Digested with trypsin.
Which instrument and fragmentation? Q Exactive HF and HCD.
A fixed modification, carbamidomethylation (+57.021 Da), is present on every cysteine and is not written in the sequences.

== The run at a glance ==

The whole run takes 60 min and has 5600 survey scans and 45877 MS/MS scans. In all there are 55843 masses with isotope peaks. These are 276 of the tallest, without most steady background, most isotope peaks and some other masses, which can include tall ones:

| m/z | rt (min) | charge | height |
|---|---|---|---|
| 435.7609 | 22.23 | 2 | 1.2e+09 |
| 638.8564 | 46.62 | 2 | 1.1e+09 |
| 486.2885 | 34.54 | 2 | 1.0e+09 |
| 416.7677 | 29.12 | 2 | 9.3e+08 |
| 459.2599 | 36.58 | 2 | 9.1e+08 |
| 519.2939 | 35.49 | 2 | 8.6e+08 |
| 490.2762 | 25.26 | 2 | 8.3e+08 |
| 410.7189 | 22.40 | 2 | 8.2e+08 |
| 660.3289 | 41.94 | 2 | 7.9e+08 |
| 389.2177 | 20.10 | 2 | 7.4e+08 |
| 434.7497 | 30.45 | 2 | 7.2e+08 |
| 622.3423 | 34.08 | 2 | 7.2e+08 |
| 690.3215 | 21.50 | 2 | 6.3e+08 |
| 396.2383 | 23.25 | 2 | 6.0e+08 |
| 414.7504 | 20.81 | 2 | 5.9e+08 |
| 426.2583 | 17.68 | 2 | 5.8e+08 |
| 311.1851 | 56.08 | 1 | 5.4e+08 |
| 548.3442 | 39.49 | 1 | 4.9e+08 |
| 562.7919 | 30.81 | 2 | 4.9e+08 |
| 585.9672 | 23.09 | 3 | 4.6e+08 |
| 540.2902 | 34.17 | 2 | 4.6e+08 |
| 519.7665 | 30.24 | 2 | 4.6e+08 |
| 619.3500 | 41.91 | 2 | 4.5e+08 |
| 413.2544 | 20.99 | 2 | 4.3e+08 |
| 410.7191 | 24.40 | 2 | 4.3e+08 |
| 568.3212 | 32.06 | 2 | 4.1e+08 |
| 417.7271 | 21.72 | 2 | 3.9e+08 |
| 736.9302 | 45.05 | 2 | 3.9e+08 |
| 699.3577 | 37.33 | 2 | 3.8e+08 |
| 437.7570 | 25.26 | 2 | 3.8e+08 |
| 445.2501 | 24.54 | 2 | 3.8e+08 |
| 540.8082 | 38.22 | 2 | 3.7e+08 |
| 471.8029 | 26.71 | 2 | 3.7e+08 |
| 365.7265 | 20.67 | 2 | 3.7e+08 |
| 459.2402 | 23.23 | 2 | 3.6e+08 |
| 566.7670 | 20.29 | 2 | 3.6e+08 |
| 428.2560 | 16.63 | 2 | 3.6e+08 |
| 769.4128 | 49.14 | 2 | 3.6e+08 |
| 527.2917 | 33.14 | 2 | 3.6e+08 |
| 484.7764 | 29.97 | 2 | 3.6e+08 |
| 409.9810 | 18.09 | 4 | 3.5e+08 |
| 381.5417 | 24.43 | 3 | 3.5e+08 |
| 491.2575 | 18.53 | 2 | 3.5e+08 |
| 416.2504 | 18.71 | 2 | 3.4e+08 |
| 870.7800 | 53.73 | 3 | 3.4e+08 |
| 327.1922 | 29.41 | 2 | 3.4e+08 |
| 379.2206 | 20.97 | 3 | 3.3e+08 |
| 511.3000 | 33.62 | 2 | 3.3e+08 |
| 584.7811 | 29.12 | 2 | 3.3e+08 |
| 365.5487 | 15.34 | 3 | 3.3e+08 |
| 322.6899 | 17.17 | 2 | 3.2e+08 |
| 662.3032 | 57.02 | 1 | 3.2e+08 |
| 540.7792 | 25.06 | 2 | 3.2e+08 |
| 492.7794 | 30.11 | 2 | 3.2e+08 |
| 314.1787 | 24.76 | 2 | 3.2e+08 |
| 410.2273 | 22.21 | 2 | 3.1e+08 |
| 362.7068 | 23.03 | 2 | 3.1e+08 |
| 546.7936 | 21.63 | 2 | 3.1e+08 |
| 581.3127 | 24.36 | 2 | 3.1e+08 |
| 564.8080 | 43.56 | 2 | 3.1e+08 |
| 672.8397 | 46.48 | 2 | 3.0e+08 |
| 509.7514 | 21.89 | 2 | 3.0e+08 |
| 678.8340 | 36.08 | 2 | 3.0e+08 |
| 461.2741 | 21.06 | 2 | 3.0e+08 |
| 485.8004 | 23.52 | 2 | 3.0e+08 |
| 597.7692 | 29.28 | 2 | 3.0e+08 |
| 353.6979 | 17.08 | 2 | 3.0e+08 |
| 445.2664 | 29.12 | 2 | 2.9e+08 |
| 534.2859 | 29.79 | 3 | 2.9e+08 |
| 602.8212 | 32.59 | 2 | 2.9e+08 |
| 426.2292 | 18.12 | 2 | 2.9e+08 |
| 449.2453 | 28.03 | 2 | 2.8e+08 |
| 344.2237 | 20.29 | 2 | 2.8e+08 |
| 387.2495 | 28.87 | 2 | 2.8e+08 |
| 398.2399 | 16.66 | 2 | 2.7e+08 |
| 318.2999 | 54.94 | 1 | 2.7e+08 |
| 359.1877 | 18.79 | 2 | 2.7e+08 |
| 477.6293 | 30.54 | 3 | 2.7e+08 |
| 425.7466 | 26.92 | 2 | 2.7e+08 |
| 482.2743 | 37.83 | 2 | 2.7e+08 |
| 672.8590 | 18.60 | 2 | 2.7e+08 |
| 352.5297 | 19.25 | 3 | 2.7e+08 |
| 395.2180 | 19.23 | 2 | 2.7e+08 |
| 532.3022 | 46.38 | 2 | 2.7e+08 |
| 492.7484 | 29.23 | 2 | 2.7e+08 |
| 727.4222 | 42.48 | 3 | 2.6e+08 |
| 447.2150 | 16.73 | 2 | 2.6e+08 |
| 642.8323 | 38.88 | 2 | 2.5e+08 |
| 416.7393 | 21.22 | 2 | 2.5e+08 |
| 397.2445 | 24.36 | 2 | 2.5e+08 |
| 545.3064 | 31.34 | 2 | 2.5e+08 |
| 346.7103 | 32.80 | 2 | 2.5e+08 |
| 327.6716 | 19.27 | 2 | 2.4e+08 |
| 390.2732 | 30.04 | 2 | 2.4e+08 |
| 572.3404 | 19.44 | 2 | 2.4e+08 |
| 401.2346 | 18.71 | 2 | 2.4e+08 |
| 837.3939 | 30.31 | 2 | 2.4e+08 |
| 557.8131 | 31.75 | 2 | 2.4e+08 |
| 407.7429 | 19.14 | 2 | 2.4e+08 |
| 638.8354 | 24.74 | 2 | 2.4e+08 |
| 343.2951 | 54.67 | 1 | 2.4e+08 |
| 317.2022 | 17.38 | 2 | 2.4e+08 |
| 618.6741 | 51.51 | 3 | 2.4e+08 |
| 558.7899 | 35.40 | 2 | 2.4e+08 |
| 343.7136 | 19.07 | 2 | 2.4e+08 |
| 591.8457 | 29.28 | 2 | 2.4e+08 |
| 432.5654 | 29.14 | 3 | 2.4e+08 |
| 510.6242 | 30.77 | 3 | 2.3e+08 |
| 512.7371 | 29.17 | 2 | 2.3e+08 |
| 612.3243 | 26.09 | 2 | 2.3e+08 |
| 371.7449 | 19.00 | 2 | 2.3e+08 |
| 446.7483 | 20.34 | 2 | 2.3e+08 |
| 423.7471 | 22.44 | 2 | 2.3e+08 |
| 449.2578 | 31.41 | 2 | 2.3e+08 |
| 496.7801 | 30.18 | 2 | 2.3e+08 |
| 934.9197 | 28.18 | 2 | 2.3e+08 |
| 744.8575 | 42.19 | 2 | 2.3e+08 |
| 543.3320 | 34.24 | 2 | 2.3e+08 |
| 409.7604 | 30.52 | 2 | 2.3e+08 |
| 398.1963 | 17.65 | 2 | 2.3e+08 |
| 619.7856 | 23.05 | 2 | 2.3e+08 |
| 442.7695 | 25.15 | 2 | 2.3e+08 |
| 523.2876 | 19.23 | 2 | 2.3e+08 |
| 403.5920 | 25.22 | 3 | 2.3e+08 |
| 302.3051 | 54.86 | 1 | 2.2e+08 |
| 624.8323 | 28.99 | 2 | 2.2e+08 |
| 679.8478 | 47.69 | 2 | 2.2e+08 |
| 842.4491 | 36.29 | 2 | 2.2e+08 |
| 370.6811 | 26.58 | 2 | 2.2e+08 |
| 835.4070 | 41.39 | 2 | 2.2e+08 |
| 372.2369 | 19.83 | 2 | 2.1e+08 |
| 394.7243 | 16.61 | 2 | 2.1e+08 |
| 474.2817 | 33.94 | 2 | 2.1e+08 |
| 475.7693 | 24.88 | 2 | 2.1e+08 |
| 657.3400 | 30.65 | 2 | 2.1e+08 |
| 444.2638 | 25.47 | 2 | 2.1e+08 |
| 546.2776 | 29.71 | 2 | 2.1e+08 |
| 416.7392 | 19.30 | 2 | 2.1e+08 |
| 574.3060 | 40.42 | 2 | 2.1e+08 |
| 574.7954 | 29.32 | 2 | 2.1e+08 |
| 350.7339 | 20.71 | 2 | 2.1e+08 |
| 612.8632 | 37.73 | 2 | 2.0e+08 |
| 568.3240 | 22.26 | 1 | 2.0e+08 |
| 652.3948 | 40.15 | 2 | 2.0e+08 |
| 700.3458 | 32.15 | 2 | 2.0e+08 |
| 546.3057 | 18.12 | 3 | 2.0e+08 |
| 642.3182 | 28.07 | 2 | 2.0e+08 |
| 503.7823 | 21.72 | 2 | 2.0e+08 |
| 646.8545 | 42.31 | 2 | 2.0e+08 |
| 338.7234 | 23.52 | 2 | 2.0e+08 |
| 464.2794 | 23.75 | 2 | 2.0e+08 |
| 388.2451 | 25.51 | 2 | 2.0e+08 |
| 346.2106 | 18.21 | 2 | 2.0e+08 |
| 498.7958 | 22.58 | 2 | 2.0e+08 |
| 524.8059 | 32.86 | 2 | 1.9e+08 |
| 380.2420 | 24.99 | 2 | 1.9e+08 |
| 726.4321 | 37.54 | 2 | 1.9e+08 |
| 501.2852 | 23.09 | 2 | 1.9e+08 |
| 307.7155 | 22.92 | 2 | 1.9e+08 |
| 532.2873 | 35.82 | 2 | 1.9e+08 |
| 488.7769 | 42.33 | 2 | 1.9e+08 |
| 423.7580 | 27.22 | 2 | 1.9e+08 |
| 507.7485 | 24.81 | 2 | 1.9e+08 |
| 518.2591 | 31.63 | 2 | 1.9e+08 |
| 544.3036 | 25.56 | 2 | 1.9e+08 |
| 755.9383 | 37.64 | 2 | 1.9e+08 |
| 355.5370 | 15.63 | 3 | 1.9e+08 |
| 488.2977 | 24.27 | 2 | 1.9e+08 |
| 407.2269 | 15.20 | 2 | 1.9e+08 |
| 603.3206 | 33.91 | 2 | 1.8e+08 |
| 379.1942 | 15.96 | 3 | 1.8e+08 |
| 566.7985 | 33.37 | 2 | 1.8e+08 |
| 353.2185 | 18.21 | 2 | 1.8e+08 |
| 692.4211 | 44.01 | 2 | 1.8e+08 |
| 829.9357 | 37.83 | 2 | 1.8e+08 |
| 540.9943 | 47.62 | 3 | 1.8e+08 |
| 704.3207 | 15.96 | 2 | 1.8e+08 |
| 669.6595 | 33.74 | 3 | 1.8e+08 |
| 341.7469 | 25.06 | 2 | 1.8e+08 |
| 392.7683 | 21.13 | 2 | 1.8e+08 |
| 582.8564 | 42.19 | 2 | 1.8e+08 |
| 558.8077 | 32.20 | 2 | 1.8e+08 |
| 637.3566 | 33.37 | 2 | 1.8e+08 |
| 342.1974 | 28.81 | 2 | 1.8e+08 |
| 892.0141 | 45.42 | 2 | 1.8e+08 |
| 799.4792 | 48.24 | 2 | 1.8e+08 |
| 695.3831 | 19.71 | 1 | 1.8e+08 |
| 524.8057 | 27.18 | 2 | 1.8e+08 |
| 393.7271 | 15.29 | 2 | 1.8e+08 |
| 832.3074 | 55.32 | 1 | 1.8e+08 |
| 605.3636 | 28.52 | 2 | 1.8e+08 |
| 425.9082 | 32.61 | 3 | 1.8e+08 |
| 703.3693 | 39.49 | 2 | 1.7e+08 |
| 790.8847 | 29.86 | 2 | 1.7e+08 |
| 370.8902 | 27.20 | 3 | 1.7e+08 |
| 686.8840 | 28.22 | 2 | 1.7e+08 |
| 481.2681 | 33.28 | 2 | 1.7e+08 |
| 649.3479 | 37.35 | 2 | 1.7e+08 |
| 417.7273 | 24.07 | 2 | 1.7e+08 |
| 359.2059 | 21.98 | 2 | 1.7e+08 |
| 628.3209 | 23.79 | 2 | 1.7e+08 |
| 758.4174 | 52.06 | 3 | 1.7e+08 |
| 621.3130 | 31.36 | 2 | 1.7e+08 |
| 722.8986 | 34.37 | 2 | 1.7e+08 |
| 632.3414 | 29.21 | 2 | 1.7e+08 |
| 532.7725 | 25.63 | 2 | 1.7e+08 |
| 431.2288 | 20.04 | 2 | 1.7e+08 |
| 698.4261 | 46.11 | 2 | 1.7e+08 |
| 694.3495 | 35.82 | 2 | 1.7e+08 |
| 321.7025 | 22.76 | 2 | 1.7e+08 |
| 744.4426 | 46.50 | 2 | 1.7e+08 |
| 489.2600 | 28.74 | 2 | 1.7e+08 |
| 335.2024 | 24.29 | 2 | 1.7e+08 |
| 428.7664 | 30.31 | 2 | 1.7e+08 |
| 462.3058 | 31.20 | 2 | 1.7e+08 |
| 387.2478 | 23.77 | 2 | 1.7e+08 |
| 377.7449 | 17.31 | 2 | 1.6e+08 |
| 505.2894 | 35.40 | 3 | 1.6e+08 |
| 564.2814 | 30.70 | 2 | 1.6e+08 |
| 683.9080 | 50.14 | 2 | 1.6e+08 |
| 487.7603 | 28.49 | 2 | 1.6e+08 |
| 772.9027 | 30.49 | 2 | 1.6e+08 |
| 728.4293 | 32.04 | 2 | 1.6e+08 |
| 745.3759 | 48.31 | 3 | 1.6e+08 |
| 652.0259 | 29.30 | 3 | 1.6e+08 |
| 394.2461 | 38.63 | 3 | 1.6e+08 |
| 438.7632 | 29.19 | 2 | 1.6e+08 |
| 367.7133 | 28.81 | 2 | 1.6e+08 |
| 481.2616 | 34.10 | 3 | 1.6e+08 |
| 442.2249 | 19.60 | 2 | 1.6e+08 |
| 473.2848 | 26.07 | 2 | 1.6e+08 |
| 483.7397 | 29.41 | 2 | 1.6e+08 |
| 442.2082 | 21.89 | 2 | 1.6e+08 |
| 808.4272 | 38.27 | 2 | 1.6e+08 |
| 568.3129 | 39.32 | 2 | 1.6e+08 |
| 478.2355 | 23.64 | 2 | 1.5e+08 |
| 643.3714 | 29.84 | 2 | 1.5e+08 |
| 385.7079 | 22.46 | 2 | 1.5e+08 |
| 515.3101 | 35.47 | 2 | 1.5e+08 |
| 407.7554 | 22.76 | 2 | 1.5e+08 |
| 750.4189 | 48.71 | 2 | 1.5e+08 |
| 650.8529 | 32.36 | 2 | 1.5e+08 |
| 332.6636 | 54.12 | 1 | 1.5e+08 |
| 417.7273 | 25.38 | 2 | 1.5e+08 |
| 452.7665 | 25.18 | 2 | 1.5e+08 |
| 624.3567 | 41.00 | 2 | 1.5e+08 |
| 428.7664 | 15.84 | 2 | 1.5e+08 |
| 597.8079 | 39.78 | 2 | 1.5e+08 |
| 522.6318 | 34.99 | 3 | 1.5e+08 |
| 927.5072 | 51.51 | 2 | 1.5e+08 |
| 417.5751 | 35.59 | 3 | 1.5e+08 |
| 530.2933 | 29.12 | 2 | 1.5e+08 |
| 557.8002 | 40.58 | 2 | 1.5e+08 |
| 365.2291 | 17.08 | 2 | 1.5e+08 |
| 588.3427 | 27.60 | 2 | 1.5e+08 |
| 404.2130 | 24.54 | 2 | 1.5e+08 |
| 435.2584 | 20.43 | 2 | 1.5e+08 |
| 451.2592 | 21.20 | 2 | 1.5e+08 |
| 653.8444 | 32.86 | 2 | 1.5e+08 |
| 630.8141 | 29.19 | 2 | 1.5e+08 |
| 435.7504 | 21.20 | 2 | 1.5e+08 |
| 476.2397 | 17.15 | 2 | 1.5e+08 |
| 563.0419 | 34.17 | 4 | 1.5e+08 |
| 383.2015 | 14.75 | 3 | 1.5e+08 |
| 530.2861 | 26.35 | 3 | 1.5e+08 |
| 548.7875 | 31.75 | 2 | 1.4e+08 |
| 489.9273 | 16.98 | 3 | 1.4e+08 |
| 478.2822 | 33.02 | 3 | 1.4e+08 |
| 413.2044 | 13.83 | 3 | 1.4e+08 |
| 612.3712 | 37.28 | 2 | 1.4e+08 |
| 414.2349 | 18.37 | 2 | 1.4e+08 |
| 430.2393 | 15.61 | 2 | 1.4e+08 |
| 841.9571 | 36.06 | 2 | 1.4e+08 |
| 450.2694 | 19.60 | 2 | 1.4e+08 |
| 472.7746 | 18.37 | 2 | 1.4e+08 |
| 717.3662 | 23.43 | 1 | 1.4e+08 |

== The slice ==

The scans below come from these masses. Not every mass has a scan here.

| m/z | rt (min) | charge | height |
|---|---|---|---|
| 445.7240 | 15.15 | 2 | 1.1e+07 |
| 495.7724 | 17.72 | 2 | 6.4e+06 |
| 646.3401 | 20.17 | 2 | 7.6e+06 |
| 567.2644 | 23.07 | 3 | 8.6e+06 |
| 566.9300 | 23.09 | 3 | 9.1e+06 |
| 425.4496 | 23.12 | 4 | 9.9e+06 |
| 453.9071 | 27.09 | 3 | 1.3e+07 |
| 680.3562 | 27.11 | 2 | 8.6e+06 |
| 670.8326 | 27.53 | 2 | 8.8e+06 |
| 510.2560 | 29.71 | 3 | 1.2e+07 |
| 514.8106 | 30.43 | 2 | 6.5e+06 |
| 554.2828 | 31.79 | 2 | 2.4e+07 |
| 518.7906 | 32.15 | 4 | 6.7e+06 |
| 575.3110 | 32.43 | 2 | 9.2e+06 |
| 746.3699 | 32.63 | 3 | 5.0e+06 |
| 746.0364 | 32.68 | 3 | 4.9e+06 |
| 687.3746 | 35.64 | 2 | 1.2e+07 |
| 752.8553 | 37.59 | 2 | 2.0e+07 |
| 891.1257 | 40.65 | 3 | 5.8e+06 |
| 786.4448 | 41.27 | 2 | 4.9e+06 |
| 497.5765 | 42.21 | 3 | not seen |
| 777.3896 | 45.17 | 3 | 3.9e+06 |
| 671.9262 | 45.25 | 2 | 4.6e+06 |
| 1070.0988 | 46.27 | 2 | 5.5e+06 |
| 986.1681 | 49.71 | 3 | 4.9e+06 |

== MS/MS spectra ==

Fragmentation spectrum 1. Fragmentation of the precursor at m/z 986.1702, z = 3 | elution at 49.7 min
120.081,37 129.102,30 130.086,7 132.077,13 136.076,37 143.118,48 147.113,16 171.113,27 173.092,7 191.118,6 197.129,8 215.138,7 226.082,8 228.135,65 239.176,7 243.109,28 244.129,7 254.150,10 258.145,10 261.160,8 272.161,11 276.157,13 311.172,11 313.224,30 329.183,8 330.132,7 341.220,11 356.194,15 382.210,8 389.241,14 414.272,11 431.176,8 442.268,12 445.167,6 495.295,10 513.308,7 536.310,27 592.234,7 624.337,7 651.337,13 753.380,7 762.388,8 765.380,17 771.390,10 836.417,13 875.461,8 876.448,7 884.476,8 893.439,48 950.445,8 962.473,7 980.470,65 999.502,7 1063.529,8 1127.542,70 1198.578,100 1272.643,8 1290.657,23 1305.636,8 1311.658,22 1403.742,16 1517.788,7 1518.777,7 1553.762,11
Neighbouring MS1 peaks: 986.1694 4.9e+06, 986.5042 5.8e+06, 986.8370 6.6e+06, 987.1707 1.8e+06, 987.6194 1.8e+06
Proposed peptide: GIGLTAEEIDKYINQIAFSGANDFLEK, probability 0.99
Ion assignments: 120.081 = immonium F, 129.102 = y1-H2O, 130.086 = y1-NH3, 136.076 = immonium Y, 143.118 = a2, 147.113 = y1, 171.113 = b2, 173.092 = internal-TA, 197.129 = internal-LT-H2O, 215.138 = internal-LT, 228.135 = b3, 243.109 = internal-NQ, 244.129 = internal-DK, 254.150 = internal-GLT-H2O, 258.145 = y2-H2O, 261.160 = internal-FL, 272.161 = internal-GLT, 276.157 = y2, 313.224 = a4, 330.132 = internal-AEE, 341.220 = b4, 356.194 = internal-INQ, 389.241 = y3, 414.272 = a5, 431.176 = internal-TAEE, 442.268 = b5, 495.295 = b6-H2O, 513.308 = b6, 536.310 = y4, 624.337 = b7-H2O, 651.337 = y5, 753.380 = b8-H2O, 765.380 = y6, 771.390 = b8, 836.417 = y7, 884.476 = b9, 893.439 = y8, 980.470 = y9, 999.502 = b10, 1127.542 = y10, 1198.578 = y11, 1272.643 = b12-H2O, 1290.657 = b12, 1311.658 = y12, 1403.742 = b13, 1517.788 = b14, 1553.762 = y14

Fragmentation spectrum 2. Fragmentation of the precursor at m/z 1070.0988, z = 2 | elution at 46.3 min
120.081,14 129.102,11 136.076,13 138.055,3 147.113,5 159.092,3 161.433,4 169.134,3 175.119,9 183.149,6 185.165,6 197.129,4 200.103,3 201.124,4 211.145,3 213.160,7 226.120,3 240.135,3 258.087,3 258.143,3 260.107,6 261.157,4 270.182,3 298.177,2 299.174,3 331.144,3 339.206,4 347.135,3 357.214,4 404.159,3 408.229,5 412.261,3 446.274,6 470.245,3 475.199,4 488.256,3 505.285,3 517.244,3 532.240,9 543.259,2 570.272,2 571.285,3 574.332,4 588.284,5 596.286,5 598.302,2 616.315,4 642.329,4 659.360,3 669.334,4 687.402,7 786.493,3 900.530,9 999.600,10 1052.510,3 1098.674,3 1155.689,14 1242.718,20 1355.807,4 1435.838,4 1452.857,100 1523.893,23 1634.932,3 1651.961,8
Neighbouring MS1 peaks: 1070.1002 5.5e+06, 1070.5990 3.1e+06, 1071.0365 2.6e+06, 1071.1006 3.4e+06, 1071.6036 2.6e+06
Proposed peptide: VLGSMQAPISGVVNVLQGTIR, probability 0.99
Ion assignments: 175.119 = y1, 183.149 = internal-PI-CO, 185.165 = a2, 200.103 = internal-QA, 201.124 = internal-IS, 211.145 = internal-PI, 213.160 = b2, 260.107 = internal-MQ, 270.182 = b3, 298.177 = internal-PIS, 299.174 = internal-LQG, 331.144 = internal-MQA, 339.206 = b4-H2O, 357.214 = b4, 404.159 = internal-GSMQ, 446.274 = y4, 470.245 = b5-H2O, 488.256 = b5, 574.332 = y5, 598.302 = b6-H2O, 616.315 = b6, 786.493 = y7, 900.530 = y8, 999.600 = y9, 1098.674 = y10, 1155.689 = y11, 1242.718 = y12, 1355.807 = y13, 1435.838 = y14-NH3, 1452.857 = y14, 1523.893 = y15, 1634.932 = y16-NH3, 1651.961 = y16

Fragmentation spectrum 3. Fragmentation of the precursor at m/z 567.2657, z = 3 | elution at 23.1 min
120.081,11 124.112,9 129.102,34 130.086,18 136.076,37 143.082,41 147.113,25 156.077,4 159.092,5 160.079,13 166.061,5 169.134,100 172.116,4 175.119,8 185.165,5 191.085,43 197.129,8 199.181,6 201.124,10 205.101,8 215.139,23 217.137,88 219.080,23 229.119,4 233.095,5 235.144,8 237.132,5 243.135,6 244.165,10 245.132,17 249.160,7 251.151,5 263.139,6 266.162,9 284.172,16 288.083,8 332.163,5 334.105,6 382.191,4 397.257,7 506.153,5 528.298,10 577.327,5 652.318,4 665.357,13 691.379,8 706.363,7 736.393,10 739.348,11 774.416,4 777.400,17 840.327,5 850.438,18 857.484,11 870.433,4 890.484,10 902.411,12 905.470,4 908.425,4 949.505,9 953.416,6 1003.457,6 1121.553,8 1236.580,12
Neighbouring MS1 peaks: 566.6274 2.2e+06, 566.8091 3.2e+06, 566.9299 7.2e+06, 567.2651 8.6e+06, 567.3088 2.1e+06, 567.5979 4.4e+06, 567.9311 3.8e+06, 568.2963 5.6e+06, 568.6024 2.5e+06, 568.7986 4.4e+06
Proposed peptide: IMSMDGDVNAHMLHK with an M+1 precursor, probability 0.99
Ion assignments: 129.102 = y1-H2O, 130.086 = y1-NH3, 147.113 = y1, 217.137 = a2, 245.132 = b2, 266.162 = y2-H2O, 284.172 = y2, 288.083 = internal-DGD, 332.163 = b3, 334.105 = internal-SMD, 382.191 = internal-HML, 397.257 = y3, 528.298 = y4, 665.357 = y5, 736.393 = y6, 850.438 = y7, 949.505 = y8, 1121.553 = y10, 1236.580 = y11

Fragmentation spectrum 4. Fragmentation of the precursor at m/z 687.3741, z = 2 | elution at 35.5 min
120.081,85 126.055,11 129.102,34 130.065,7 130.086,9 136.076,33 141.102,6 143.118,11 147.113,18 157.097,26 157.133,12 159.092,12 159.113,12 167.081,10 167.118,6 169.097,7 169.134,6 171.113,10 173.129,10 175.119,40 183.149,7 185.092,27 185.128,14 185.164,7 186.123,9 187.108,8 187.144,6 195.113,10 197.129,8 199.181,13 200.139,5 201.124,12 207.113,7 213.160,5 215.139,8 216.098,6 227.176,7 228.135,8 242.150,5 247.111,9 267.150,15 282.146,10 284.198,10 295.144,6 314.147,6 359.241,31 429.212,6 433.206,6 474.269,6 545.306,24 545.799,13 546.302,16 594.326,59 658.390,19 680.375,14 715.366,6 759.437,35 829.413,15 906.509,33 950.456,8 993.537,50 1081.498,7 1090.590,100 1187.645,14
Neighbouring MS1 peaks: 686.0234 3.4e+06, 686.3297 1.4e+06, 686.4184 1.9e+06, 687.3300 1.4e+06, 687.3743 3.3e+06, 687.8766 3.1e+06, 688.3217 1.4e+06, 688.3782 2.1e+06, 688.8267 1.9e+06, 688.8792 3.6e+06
Proposed peptide: VSPPSFTIADAIR, probability 0.99
Ion assignments: 120.081 = immonium F, 157.097 = internal-SP-CO, 157.133 = internal-IA-CO, 159.113 = a2, 167.081 = internal-SP-H2O, 167.118 = internal-PP-CO, 169.097 = b2-H2O, 175.119 = y1, 185.092 = internal-SP, 185.128 = internal-IA, 187.108 = b2, 187.144 = internal-TI-CO, 195.113 = internal-PP, 197.129 = internal-TI-H2O, 215.139 = internal-TI, 282.146 = internal-SPP, 359.241 = y3, 429.212 = internal-PPSF, 433.206 = internal-PSFT, 474.269 = y4, 545.306 = y5, 545.799 = y10 2+, 546.302 = y10 2+ M+1, 594.326 = y11 2+, 658.390 = y6, 759.437 = y7, 906.509 = y8, 993.537 = y9, 1090.590 = y10, 1187.645 = y11

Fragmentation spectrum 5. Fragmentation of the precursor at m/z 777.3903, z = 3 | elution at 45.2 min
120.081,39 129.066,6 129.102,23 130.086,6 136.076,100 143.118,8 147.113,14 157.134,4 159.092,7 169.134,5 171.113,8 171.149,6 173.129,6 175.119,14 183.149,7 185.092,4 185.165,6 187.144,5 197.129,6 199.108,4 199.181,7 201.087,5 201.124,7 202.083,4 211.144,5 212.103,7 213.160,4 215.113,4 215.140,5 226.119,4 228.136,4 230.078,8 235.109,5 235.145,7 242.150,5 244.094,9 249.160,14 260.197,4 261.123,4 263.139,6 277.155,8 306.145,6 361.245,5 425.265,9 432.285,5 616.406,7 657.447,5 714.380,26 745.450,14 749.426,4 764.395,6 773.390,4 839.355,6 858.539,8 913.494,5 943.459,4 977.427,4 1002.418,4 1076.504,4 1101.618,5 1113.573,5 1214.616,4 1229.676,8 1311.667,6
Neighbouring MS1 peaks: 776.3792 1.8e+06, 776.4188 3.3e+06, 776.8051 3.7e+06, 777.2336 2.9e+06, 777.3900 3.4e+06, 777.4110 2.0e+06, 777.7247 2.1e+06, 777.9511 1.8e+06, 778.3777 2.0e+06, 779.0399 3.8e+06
Proposed peptide: AAYAEEGFYVGADQLEALATIK, probability 0.99
Ion assignments: 120.081 = immonium F, 129.066 = internal-GA, 129.102 = y1-H2O, 130.086 = y1-NH3, 136.076 = immonium Y, 147.113 = y1, 187.144 = internal-TI-CO, 197.129 = internal-TI-H2O, 201.087 = internal-AE, 215.140 = internal-TI, 228.136 = internal-VGA, 235.109 = internal-AY, 235.145 = internal-YV-CO, 242.150 = internal-QL, 244.094 = internal-DQ, 260.197 = y2, 263.139 = internal-YV, 306.145 = b3, 361.245 = y3, 432.285 = y4, 616.406 = y6, 745.450 = y7, 839.355 = b8, 858.539 = y8, 1002.418 = b9, 1101.618 = y10, 1229.676 = y12

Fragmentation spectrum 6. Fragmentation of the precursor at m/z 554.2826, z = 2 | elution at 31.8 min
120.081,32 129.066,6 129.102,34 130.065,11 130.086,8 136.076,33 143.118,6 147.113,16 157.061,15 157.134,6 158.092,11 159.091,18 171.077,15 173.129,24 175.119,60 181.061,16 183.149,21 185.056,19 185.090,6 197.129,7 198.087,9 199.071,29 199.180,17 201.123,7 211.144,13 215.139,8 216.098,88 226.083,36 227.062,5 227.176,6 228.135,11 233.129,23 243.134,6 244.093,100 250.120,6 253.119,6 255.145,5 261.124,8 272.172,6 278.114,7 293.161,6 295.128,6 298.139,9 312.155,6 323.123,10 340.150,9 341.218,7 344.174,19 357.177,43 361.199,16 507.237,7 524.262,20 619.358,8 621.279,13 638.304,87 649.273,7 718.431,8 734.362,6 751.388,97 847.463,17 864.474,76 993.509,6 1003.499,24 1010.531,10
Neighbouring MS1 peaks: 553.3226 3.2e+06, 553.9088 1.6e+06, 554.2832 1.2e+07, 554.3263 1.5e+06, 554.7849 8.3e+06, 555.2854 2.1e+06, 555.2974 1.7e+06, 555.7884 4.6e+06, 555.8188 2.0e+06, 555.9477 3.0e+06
Proposed peptide: NELINYWR, probability 0.99
Ion assignments: 136.076 = immonium Y, 158.092 = y1-NH3, 159.091 = immonium W, 175.119 = y1, 199.180 = internal-LI-CO, 215.139 = internal-EL-CO, 216.098 = a2, 226.083 = b2-H2O, 227.176 = internal-LI, 228.135 = internal-IN, 243.134 = internal-EL, 244.093 = b2, 250.120 = internal-NY-CO, 278.114 = internal-NY, 340.150 = b3-NH3, 341.218 = internal-LIN, 344.174 = y2-NH3, 357.177 = b3, 361.199 = y2, 507.237 = y3-NH3, 524.262 = y3, 621.279 = y4-NH3, 638.304 = y4, 734.362 = y5-NH3, 751.388 = y5, 864.474 = y6, 993.509 = y7

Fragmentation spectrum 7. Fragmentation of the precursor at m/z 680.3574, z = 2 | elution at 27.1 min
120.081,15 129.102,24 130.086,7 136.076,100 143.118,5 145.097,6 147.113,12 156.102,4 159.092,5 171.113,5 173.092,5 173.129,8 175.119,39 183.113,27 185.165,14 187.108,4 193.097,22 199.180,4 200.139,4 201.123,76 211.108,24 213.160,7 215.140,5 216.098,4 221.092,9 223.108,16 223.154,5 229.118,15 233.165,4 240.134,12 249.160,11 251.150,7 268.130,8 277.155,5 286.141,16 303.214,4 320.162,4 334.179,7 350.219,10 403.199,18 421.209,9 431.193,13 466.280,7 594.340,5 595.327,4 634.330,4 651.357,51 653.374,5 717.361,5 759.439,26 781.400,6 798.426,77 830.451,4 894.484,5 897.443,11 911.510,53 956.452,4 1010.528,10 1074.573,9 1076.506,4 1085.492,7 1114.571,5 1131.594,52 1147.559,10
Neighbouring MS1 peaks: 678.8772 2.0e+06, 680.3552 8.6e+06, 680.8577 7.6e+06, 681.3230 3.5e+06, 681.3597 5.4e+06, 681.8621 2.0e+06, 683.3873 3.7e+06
Proposed peptide: EVGYLFGQYKR, probability 0.99
Ion assignments: 120.081 = immonium F, 136.076 = immonium Y, 175.119 = y1, 193.097 = internal-GY-CO, 201.123 = a2, 211.108 = b2-H2O, 221.092 = internal-GY, 229.118 = b2, 249.160 = internal-YL-CO, 268.130 = b3-H2O, 277.155 = internal-YL, 286.141 = b3, 303.214 = y2, 320.162 = internal-VGY, 334.179 = internal-GYL, 431.193 = b4-H2O, 466.280 = y3, 594.340 = y4, 634.330 = y5-NH3, 651.357 = y5, 781.400 = y6-NH3, 798.426 = y6, 894.484 = y7-NH3, 911.510 = y7, 1074.573 = y8, 1114.571 = y9-NH3, 1131.594 = y9

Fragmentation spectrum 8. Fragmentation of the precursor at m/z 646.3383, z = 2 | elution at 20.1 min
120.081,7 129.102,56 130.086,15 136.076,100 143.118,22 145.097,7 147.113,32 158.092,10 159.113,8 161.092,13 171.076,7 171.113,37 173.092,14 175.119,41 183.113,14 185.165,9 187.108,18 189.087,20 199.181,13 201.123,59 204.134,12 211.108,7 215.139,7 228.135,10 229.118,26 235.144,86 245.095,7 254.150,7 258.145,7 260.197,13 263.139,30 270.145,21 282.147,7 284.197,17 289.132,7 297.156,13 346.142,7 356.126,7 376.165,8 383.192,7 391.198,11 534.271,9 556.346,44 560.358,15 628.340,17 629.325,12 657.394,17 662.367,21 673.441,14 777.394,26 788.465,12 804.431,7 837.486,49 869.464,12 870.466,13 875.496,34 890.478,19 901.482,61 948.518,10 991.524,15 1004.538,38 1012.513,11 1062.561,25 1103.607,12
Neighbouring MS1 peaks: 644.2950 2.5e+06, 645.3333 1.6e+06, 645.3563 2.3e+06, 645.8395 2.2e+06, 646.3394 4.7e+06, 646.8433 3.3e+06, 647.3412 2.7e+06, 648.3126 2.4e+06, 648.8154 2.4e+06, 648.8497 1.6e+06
Proposed peptide: YVQPM(+15.99)TPAQLK, probability 0.99
Ion assignments: 129.102 = y1-H2O, 130.086 = y1-NH3, 136.076 = immonium Y, 147.113 = y1, 235.144 = a2, 260.197 = y2, 263.139 = b2, 270.145 = internal-TPA, 297.156 = internal-PAQ, 346.142 = internal-PM(+15.99)T, 391.198 = b3, 556.346 = y5, 657.394 = y6, 804.431 = y7, 837.486 = y8-CH4SO, 901.482 = y8, 1012.513 = y9-NH3
Further peaks fit a co-eluting peptide: TSVESDISGLRK, charge 2, m/z 646.35; its peaks: 189.087 = b2, 673.441 = y6, 788.465 = y7, 875.496 = y8, 1004.538 = y9, 1103.607 = y10

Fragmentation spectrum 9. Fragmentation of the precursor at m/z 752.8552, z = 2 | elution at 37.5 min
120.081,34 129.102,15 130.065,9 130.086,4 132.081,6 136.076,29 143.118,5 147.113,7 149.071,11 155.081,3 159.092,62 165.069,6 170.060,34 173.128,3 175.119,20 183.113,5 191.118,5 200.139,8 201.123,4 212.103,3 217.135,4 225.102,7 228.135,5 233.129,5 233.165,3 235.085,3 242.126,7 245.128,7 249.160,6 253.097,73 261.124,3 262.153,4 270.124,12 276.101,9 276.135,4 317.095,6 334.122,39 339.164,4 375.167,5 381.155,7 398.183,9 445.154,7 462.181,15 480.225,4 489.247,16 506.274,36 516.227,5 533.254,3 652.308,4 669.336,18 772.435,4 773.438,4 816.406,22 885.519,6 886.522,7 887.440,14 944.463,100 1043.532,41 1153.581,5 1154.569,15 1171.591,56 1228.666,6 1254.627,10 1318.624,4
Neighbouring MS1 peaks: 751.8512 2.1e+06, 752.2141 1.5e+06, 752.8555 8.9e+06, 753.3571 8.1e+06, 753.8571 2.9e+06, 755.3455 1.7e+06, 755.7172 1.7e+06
Proposed peptide: WM(+15.99)QVGAFYPFSR, probability 0.99
Ion assignments: 120.081 = immonium F, 136.076 = immonium Y, 159.092 = immonium W, 175.119 = y1, 200.139 = internal-QV-CO, 228.135 = internal-QV, 233.129 = internal-YP-CO, 245.128 = y2-NH3, 261.124 = internal-YP, 262.153 = y2, 270.124 = b2-CH4SO, 276.101 = internal-M(+15.99)Q, 276.135 = internal-GAF, 334.122 = b2, 375.167 = internal-M(+15.99)QV, 398.183 = b3-CH4SO, 445.154 = b3-NH3, 462.181 = b3, 489.247 = y4-NH3, 506.274 = y4, 652.308 = y5-NH3, 669.336 = y5, 816.406 = y6, 887.440 = y7, 944.463 = y8, 1043.532 = y9, 1153.581 = y10-H2O, 1154.569 = y10-NH3, 1171.591 = y10, 1254.627 = y11-CH4SO, 1318.624 = y11

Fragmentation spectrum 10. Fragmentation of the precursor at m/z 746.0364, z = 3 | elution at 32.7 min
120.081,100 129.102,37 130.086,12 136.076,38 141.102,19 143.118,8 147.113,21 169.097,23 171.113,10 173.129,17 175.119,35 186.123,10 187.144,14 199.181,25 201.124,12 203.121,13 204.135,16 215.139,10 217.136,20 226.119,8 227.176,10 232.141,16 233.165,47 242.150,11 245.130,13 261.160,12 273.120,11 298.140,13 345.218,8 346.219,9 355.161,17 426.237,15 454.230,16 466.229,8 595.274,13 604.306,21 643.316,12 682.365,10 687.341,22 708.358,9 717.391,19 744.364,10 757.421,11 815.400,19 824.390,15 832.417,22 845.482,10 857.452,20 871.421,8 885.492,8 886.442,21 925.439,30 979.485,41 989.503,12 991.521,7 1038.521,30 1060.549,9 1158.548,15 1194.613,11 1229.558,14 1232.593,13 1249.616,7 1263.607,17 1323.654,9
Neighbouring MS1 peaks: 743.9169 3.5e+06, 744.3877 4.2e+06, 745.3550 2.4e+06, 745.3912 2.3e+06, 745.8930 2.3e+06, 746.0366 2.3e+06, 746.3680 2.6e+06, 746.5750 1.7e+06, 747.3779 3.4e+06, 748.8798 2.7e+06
Proposed peptide: RGTGGVDTAATGNVFDISNLDR, probability 0.99
Ion assignments: 120.081 = immonium F, 175.119 = y1, 273.120 = y2-NH3, 604.306 = y5, 643.316 = b7, 717.391 = y6, 744.364 = b8, 815.400 = b9, 832.417 = y7, 886.442 = b10, 979.485 = y8, 1060.549 = y9-H2O, 1158.548 = b13, 1232.593 = y11-NH3, 1249.616 = y11

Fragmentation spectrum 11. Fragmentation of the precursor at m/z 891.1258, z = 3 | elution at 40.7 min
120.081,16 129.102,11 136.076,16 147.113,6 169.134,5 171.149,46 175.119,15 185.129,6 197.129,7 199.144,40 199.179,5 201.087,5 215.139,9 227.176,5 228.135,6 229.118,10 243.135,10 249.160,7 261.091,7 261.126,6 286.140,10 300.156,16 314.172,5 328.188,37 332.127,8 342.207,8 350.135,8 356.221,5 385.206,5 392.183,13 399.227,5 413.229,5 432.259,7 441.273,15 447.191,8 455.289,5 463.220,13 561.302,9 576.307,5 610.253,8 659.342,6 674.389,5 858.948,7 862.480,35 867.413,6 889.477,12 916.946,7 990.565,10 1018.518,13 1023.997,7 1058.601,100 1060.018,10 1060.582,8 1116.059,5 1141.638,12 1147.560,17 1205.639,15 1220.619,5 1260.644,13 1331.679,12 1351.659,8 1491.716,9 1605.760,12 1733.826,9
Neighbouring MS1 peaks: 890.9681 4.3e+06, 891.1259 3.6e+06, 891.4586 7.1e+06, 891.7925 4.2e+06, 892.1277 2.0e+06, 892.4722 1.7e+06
Proposed peptide: VVELLADVVQNCALEESQIEKER, probability 0.99
Ion assignments: 171.149 = a2, 175.119 = y1, 199.144 = b2, 286.140 = internal-ADV, 300.156 = internal-LAD, 314.172 = internal-DVV, 328.188 = b3, 356.221 = internal-ELL, 399.227 = internal-LADV, 432.259 = y3, 441.273 = b4, 455.289 = internal-VELL, 561.302 = y4, 674.389 = y5, 867.413 = y14 2+, 889.477 = y7, 916.946 = y15 2+, 1018.518 = y8, 1023.997 = y17 2+, 1116.059 = y19 2+, 1147.560 = y9, 1260.644 = y10, 1331.679 = y11, 1491.716 = y12, 1605.760 = y13, 1733.826 = y14

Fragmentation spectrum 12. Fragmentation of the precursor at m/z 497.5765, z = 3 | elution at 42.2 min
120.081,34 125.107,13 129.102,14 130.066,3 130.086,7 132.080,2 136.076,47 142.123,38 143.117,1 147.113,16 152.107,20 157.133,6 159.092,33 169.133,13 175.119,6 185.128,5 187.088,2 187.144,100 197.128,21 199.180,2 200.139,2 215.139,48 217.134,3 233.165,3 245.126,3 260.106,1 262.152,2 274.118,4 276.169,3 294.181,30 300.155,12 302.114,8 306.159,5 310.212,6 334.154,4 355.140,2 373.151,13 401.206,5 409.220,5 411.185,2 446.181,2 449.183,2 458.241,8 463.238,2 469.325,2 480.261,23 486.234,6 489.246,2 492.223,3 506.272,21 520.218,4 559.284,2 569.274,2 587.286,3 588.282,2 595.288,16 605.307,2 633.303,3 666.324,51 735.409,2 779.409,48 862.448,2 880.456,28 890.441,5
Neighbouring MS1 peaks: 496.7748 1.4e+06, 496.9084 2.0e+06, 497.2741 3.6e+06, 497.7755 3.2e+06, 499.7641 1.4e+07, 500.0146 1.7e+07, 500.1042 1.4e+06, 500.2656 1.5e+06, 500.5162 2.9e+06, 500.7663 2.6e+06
Proposed peptide: WMQVGAFYPFSR with an M+2 precursor, probability 0.55; alternatively none of these, probability 0.45
Ion assignments: 120.081 = immonium F, 136.076 = immonium Y, 159.092 = immonium W, 175.119 = y1, 245.126 = y2-NH3, 262.152 = y2, 409.220 = y3, 446.181 = b3, 489.246 = y4-NH3, 506.272 = y4

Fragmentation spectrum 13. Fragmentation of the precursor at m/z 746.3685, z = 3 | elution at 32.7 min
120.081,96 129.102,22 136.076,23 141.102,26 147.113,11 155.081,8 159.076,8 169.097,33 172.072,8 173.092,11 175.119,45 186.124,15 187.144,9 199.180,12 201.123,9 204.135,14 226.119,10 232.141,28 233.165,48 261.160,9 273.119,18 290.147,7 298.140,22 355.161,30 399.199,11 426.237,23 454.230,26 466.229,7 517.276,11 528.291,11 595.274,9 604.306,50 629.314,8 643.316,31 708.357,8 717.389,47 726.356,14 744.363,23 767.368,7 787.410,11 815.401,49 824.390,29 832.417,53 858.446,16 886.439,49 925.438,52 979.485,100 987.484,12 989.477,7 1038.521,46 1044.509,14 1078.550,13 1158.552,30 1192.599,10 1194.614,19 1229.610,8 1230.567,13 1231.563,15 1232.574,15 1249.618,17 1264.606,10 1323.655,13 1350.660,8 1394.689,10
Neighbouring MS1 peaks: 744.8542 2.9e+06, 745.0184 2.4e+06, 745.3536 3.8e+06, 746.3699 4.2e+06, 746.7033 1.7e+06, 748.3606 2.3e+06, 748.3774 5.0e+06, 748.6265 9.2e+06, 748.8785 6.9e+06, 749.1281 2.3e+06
Proposed peptide: RGTGGVDTAATGNVFDISNLDR with an M+1 precursor, probability 0.99
Ion assignments: 120.081 = immonium F, 155.081 = internal-TA-H2O, 159.076 = internal-GT, 172.072 = internal-GN, 173.092 = internal-TA, 175.119 = y1, 201.123 = internal-IS, 273.119 = y2-NH3, 290.147 = y2, 399.199 = b9-H2O 2+, 517.276 = y4, 528.291 = b6, 604.306 = y5, 629.314 = b14 2+, 643.316 = b7, 717.389 = y6, 726.356 = b8-H2O, 744.363 = b8, 787.410 = a9, 815.401 = b9, 832.417 = y7, 858.446 = a10, 886.439 = b10, 979.485 = y8, 987.484 = b11, 1044.509 = b12, 1078.550 = y9, 1158.552 = b13, 1192.599 = y10, 1249.618 = y11, 1350.660 = y12

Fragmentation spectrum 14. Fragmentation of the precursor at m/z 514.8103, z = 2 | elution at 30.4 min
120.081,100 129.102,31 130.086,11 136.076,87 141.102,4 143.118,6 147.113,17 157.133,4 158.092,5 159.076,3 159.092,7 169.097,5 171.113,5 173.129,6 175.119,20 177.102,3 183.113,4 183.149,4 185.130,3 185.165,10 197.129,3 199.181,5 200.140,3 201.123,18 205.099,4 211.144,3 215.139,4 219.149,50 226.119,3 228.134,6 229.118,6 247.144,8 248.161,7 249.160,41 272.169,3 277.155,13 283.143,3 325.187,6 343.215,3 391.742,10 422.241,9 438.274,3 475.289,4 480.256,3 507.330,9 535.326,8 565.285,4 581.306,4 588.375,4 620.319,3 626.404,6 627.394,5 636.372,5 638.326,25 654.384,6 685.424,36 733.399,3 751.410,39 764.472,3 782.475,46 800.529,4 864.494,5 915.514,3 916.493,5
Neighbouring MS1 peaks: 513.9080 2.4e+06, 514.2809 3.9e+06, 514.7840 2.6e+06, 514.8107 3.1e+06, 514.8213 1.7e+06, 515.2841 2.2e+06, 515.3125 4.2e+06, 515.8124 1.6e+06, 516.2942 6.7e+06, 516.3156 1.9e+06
Proposed peptide: FVPPLNITK, probability 0.99
Ion assignments: 120.081 = immonium F, 129.102 = y1-H2O, 130.086 = y1-NH3, 147.113 = y1, 219.149 = a2, 247.144 = b2, 248.161 = y2, 325.187 = internal-PLN, 343.215 = y6 2+, 391.742 = y7 2+, 422.241 = internal-PPLN, 438.274 = internal-PLNI, 475.289 = y4, 535.326 = internal-PPLNI, 588.375 = y5, 636.372 = internal-PPLNIT, 685.424 = y6, 764.472 = y7-H2O, 782.475 = y7, 864.494 = b8-H2O

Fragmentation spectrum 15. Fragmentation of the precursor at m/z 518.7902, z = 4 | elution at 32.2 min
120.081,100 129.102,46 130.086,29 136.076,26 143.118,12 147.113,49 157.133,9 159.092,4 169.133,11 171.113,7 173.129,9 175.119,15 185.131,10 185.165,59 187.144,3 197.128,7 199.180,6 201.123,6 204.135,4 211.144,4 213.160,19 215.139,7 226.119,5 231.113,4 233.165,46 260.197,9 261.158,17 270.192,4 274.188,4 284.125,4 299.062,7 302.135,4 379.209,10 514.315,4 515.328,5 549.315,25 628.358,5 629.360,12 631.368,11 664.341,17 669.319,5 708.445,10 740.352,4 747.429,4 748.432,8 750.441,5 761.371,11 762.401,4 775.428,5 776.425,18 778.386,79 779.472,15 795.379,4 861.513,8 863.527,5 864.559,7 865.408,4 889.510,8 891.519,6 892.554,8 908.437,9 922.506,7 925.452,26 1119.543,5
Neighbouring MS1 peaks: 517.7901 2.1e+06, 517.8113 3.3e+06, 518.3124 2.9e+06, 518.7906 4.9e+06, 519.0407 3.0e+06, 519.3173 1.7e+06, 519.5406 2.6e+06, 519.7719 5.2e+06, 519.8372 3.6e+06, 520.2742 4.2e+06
Proposed peptide: LVLVDSVVKHELASSAYNK, probability 0.90
Ion assignments: 129.102 = y1-H2O, 130.086 = y1-NH3, 136.076 = immonium Y, 147.113 = y1, 185.165 = a2, 213.160 = b2, 261.158 = y2, 284.125 = internal-VDS-H2O, 302.135 = internal-VDS, 669.319 = y6, 740.352 = y7, 1119.543 = y10
Further peaks fit a co-eluting peptide: LFNDGLGFR, charge 2, m/z 519.77; its peaks: 175.119 = y1, 379.209 = y3, 549.315 = y5, 664.341 = y6, 778.386 = y7, 925.452 = y8

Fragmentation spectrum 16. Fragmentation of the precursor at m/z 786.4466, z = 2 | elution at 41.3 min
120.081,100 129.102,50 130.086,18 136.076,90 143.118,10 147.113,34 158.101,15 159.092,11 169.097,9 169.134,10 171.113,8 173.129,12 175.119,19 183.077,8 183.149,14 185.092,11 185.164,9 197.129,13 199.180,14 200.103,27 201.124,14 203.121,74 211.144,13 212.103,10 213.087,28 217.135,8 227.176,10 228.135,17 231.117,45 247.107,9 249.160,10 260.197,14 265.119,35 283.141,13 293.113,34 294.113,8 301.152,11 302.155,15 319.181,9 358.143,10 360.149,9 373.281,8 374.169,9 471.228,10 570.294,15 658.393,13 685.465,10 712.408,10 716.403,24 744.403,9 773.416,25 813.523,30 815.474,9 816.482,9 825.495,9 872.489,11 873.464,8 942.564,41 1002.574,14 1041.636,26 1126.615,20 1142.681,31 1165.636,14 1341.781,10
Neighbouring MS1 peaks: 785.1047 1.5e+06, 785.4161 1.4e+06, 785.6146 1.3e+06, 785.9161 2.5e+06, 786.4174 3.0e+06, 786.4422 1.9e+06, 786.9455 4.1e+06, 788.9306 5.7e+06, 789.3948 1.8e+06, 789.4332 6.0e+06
Proposed peptide: MVAQTVEGAAQLLLK, probability 0.99
Ion assignments: 129.102 = y1-H2O, 130.086 = y1-NH3, 147.113 = y1, 200.103 = internal-GAA, 203.121 = a2, 231.117 = b2, 260.197 = y2, 283.141 = internal-AQT-H2O, 301.152 = internal-AQT, 302.155 = b3, 373.281 = y3, 685.465 = y6, 712.408 = y14-NH3 2+, 813.523 = y8, 942.564 = y9, 1041.636 = y10, 1142.681 = y11, 1341.781 = y13

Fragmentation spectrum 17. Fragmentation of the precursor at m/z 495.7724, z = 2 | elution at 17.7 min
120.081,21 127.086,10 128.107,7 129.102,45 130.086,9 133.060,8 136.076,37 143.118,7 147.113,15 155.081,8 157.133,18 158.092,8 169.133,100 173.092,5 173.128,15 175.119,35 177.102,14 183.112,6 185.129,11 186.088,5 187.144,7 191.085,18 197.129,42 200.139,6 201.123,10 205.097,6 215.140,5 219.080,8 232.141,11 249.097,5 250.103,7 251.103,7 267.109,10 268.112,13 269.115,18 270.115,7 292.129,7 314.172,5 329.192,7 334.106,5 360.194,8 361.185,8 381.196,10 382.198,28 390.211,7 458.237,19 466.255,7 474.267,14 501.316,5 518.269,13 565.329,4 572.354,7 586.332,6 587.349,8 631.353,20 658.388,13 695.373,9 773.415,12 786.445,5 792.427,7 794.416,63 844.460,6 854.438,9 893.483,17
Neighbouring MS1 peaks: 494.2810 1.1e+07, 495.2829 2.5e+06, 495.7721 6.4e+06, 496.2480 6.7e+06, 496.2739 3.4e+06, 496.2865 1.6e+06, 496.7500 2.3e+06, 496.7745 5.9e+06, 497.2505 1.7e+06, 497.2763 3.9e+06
Proposed peptide: GFSLKPGER, probability 0.90
Ion assignments: 120.081 = immonium F, 158.092 = y1-NH3, 175.119 = y1, 177.102 = a2, 205.097 = b2, 292.129 = b3, 361.185 = y3, 458.237 = y4, 586.332 = y5, 786.445 = y7

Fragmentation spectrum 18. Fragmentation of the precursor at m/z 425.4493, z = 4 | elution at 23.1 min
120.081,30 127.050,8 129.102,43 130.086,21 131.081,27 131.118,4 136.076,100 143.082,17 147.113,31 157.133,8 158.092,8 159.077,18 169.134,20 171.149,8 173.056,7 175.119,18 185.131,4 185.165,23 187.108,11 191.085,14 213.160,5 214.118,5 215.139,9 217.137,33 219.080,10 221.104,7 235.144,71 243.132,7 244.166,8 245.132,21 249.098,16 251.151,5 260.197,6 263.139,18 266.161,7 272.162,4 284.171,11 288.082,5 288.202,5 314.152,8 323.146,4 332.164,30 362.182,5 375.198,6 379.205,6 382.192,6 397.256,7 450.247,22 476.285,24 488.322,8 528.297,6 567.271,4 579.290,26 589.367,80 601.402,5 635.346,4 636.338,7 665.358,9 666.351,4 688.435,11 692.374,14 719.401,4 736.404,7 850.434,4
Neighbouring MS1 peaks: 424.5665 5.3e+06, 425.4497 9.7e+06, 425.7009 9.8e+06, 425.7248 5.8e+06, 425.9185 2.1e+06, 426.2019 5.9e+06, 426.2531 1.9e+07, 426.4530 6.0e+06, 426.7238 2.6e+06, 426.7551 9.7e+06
Proposed peptide: IMSMDGDVNAHMLHK, probability 0.99
Ion assignments: 129.102 = y1-H2O, 130.086 = y1-NH3, 147.113 = y1, 217.137 = a2, 245.132 = b2, 266.161 = y2-H2O, 284.171 = y2, 314.152 = b3-H2O, 332.164 = b3, 397.256 = y3, 528.297 = y4, 665.358 = y5, 850.434 = y7

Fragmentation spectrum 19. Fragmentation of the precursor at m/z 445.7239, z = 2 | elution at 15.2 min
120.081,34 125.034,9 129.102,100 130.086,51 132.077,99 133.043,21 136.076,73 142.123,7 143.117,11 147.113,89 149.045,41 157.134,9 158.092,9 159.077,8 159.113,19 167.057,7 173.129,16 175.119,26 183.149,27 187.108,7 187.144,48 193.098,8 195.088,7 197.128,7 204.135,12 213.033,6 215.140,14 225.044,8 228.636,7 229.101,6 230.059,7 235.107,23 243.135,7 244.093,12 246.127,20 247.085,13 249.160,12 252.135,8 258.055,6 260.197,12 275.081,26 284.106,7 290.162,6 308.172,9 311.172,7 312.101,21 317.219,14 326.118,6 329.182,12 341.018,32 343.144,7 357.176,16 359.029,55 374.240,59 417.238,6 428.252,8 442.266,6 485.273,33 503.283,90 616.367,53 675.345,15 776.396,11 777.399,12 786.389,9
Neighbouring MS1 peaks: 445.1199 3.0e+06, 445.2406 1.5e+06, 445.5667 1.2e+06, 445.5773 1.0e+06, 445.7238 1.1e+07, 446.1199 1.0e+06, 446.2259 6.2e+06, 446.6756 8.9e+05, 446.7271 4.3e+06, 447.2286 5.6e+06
Proposed peptide: NCIEGGIK, probability 0.99
Ion assignments: 129.102 = y1-H2O, 130.086 = y1-NH3, 133.043 = immonium C(cam), 147.113 = y1, 244.093 = internal-EGG, 247.085 = a2, 258.055 = b2-NH3, 260.197 = y2, 275.081 = b2, 317.219 = y3, 357.176 = internal-IEGG, 374.240 = y4, 485.273 = y5-H2O, 503.283 = y5, 616.367 = y6, 776.396 = y7

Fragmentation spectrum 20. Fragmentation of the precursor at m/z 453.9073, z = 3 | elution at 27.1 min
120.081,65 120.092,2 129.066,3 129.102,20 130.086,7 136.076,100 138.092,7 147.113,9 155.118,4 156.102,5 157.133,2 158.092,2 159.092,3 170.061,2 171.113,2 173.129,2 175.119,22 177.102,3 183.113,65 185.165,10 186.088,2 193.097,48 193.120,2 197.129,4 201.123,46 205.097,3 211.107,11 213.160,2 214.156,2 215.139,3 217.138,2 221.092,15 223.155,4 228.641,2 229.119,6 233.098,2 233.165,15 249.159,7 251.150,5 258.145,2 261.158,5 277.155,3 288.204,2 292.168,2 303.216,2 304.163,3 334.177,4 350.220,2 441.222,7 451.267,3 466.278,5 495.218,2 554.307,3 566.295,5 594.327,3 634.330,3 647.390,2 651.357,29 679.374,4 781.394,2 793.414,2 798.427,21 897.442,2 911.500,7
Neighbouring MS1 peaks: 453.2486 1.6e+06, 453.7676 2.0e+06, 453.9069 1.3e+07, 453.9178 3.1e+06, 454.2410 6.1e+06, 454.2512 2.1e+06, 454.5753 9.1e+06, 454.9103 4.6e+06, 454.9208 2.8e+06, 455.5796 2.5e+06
Same neutral mass as scan 7, in a different charge state and at about the same time. Recurring here: that scan's b2, y1, y2, y3, y5 and y6.
Proposed peptide: EVGYLFGQYKR, probability 0.99
Ion assignments: 120.081 = immonium F, 136.076 = immonium Y, 158.092 = y1-NH3, 175.119 = y1, 177.102 = internal-FG-CO, 186.088 = internal-GQ, 193.097 = internal-GY-CO, 201.123 = a2, 205.097 = internal-FG, 211.107 = b2-H2O, 221.092 = internal-GY, 229.119 = b2, 233.165 = internal-LF-CO, 249.159 = internal-YL-CO, 258.145 = a3, 261.158 = internal-LF, 277.155 = internal-YL, 292.168 = internal-YK, 303.216 = y2, 334.177 = internal-GYL, 466.278 = y3, 566.295 = y9 2+, 634.330 = y5-NH3, 651.357 = y5, 781.394 = y6-NH3, 798.427 = y6

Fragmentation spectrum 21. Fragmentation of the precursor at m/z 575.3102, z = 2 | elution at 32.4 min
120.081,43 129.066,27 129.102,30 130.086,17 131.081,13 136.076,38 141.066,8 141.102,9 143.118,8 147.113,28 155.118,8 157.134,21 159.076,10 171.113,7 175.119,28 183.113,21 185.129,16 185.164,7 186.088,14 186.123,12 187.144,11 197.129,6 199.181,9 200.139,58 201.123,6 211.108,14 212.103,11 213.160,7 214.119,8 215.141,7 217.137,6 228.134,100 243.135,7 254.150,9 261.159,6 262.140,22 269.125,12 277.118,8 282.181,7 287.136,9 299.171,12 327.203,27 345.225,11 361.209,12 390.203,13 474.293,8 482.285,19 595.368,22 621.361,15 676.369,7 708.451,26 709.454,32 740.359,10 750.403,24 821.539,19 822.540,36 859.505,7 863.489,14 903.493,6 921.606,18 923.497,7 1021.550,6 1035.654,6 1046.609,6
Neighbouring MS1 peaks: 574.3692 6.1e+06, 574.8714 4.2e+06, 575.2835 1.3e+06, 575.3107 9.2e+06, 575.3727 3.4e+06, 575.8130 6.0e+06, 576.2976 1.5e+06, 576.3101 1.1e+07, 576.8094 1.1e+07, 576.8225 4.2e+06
Proposed peptide: GAGTIEFLVDK, probability 0.99
Ion assignments: 120.081 = immonium F, 129.066 = b2, 129.102 = y1-H2O, 130.086 = y1-NH3, 147.113 = y1, 186.088 = b3, 262.140 = y2, 269.125 = b4-H2O, 287.136 = b4, 361.209 = y3, 390.203 = internal-IEF, 474.293 = y4, 621.361 = y5, 750.403 = y6, 863.489 = y7, 1021.550 = y9

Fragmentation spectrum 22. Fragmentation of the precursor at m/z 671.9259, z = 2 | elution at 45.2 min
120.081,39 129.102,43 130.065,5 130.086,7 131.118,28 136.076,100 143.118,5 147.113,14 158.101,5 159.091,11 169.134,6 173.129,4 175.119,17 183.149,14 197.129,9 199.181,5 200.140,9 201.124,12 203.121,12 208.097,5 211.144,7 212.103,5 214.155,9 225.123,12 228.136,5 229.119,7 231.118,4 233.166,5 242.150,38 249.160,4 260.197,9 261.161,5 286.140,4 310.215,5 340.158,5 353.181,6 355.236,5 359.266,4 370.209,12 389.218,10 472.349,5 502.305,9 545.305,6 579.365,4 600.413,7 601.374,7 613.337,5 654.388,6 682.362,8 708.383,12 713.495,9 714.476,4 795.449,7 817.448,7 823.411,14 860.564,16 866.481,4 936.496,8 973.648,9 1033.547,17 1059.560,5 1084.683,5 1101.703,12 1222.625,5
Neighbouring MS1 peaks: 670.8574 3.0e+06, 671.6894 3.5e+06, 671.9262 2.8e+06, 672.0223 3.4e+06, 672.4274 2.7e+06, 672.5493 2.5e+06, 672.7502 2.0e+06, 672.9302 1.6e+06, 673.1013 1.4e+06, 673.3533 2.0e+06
Proposed peptide: LQQLFIQLVLK, probability 0.99
Ion assignments: 120.081 = immonium F, 129.102 = y1-H2O, 130.086 = y1-NH3, 147.113 = y1, 214.155 = a2, 225.123 = b2-NH3, 242.150 = b2, 260.197 = y2, 353.181 = b3-NH3, 355.236 = internal-IQL, 359.266 = y3, 370.209 = b3, 389.218 = internal-QLF, 472.349 = y4, 502.305 = internal-QLFI, 600.413 = y5, 613.337 = b5-NH3, 713.495 = y6, 860.564 = y7, 973.648 = y8, 1084.683 = y9-NH3, 1101.703 = y9
Further peaks fit a co-eluting peptide: TDKPVLYYPLDSWFIR, charge 3, m/z 671.69; its peaks: 175.119 = y1, 654.388 = b6, 708.383 = y5, 817.448 = b7, 823.411 = y6, 936.496 = y7, 1033.547 = y8

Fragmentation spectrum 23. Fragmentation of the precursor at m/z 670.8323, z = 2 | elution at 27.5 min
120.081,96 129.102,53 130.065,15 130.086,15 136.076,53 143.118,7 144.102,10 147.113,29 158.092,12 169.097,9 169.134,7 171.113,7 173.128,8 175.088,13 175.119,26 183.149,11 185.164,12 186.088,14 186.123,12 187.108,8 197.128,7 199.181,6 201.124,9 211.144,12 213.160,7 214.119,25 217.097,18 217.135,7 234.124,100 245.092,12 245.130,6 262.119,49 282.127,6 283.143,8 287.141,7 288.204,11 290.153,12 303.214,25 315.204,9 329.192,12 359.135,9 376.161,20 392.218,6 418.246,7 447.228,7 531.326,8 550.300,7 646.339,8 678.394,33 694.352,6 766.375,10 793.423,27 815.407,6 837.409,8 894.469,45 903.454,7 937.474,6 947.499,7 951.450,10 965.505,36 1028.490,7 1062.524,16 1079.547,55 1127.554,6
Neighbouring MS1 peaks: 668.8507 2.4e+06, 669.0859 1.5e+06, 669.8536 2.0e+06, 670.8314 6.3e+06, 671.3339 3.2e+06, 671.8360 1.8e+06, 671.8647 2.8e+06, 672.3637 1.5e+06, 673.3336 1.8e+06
Proposed peptide: NFNATDFIDRK, probability 0.99
Ion assignments: 120.081 = immonium F, 129.102 = y1-H2O, 130.086 = y1-NH3, 147.113 = y1, 158.092 = internal-NA-CO, 186.088 = internal-NA, 234.124 = a2, 245.092 = b2-NH3, 262.119 = b2, 303.214 = y2, 359.135 = b3-NH3, 376.161 = b3, 418.246 = y3, 531.326 = y4, 678.394 = y5, 793.423 = y6, 894.469 = y7, 947.499 = y8-H2O, 965.505 = y8, 1062.524 = y9-NH3, 1079.547 = y9

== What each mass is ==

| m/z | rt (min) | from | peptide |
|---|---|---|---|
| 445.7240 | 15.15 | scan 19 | NCIEGGIK |
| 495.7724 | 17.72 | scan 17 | GFSLKPGER |
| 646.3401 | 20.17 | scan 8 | YVQPM(+15.99)TPAQLK |
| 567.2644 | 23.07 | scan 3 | IMSMDGDVNAHMLHK with an M+1 precursor |
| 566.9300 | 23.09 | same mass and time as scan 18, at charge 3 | IMSMDGDVNAHMLHK |
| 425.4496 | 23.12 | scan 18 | IMSMDGDVNAHMLHK |
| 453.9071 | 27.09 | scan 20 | EVGYLFGQYKR |
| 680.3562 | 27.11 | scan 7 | EVGYLFGQYKR |
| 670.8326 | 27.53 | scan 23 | NFNATDFIDRK |
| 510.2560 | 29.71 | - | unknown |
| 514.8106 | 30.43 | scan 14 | FVPPLNITK |
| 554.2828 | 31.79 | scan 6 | NELINYWR |
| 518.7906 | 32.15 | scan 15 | LVLVDSVVKHELASSAYNK |
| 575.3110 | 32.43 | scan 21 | GAGTIEFLVDK |
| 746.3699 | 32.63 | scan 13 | RGTGGVDTAATGNVFDISNLDR with an M+1 precursor |
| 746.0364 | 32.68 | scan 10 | RGTGGVDTAATGNVFDISNLDR |
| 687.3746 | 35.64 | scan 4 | VSPPSFTIADAIR |
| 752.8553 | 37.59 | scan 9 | WM(+15.99)QVGAFYPFSR |
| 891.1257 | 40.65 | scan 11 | VVELLADVVQNCALEESQIEKER |
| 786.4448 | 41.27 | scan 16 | MVAQTVEGAAQLLLK |
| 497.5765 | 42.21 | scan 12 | WMQVGAFYPFSR with an M+2 precursor (uncertain) |
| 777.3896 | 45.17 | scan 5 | AAYAEEGFYVGADQLEALATIK |
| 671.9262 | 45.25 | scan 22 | LQQLFIQLVLK |
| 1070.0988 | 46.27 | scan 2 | VLGSMQAPISGVVNVLQGTIR |
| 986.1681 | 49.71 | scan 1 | GIGLTAEEIDKYINQIAFSGANDFLEK |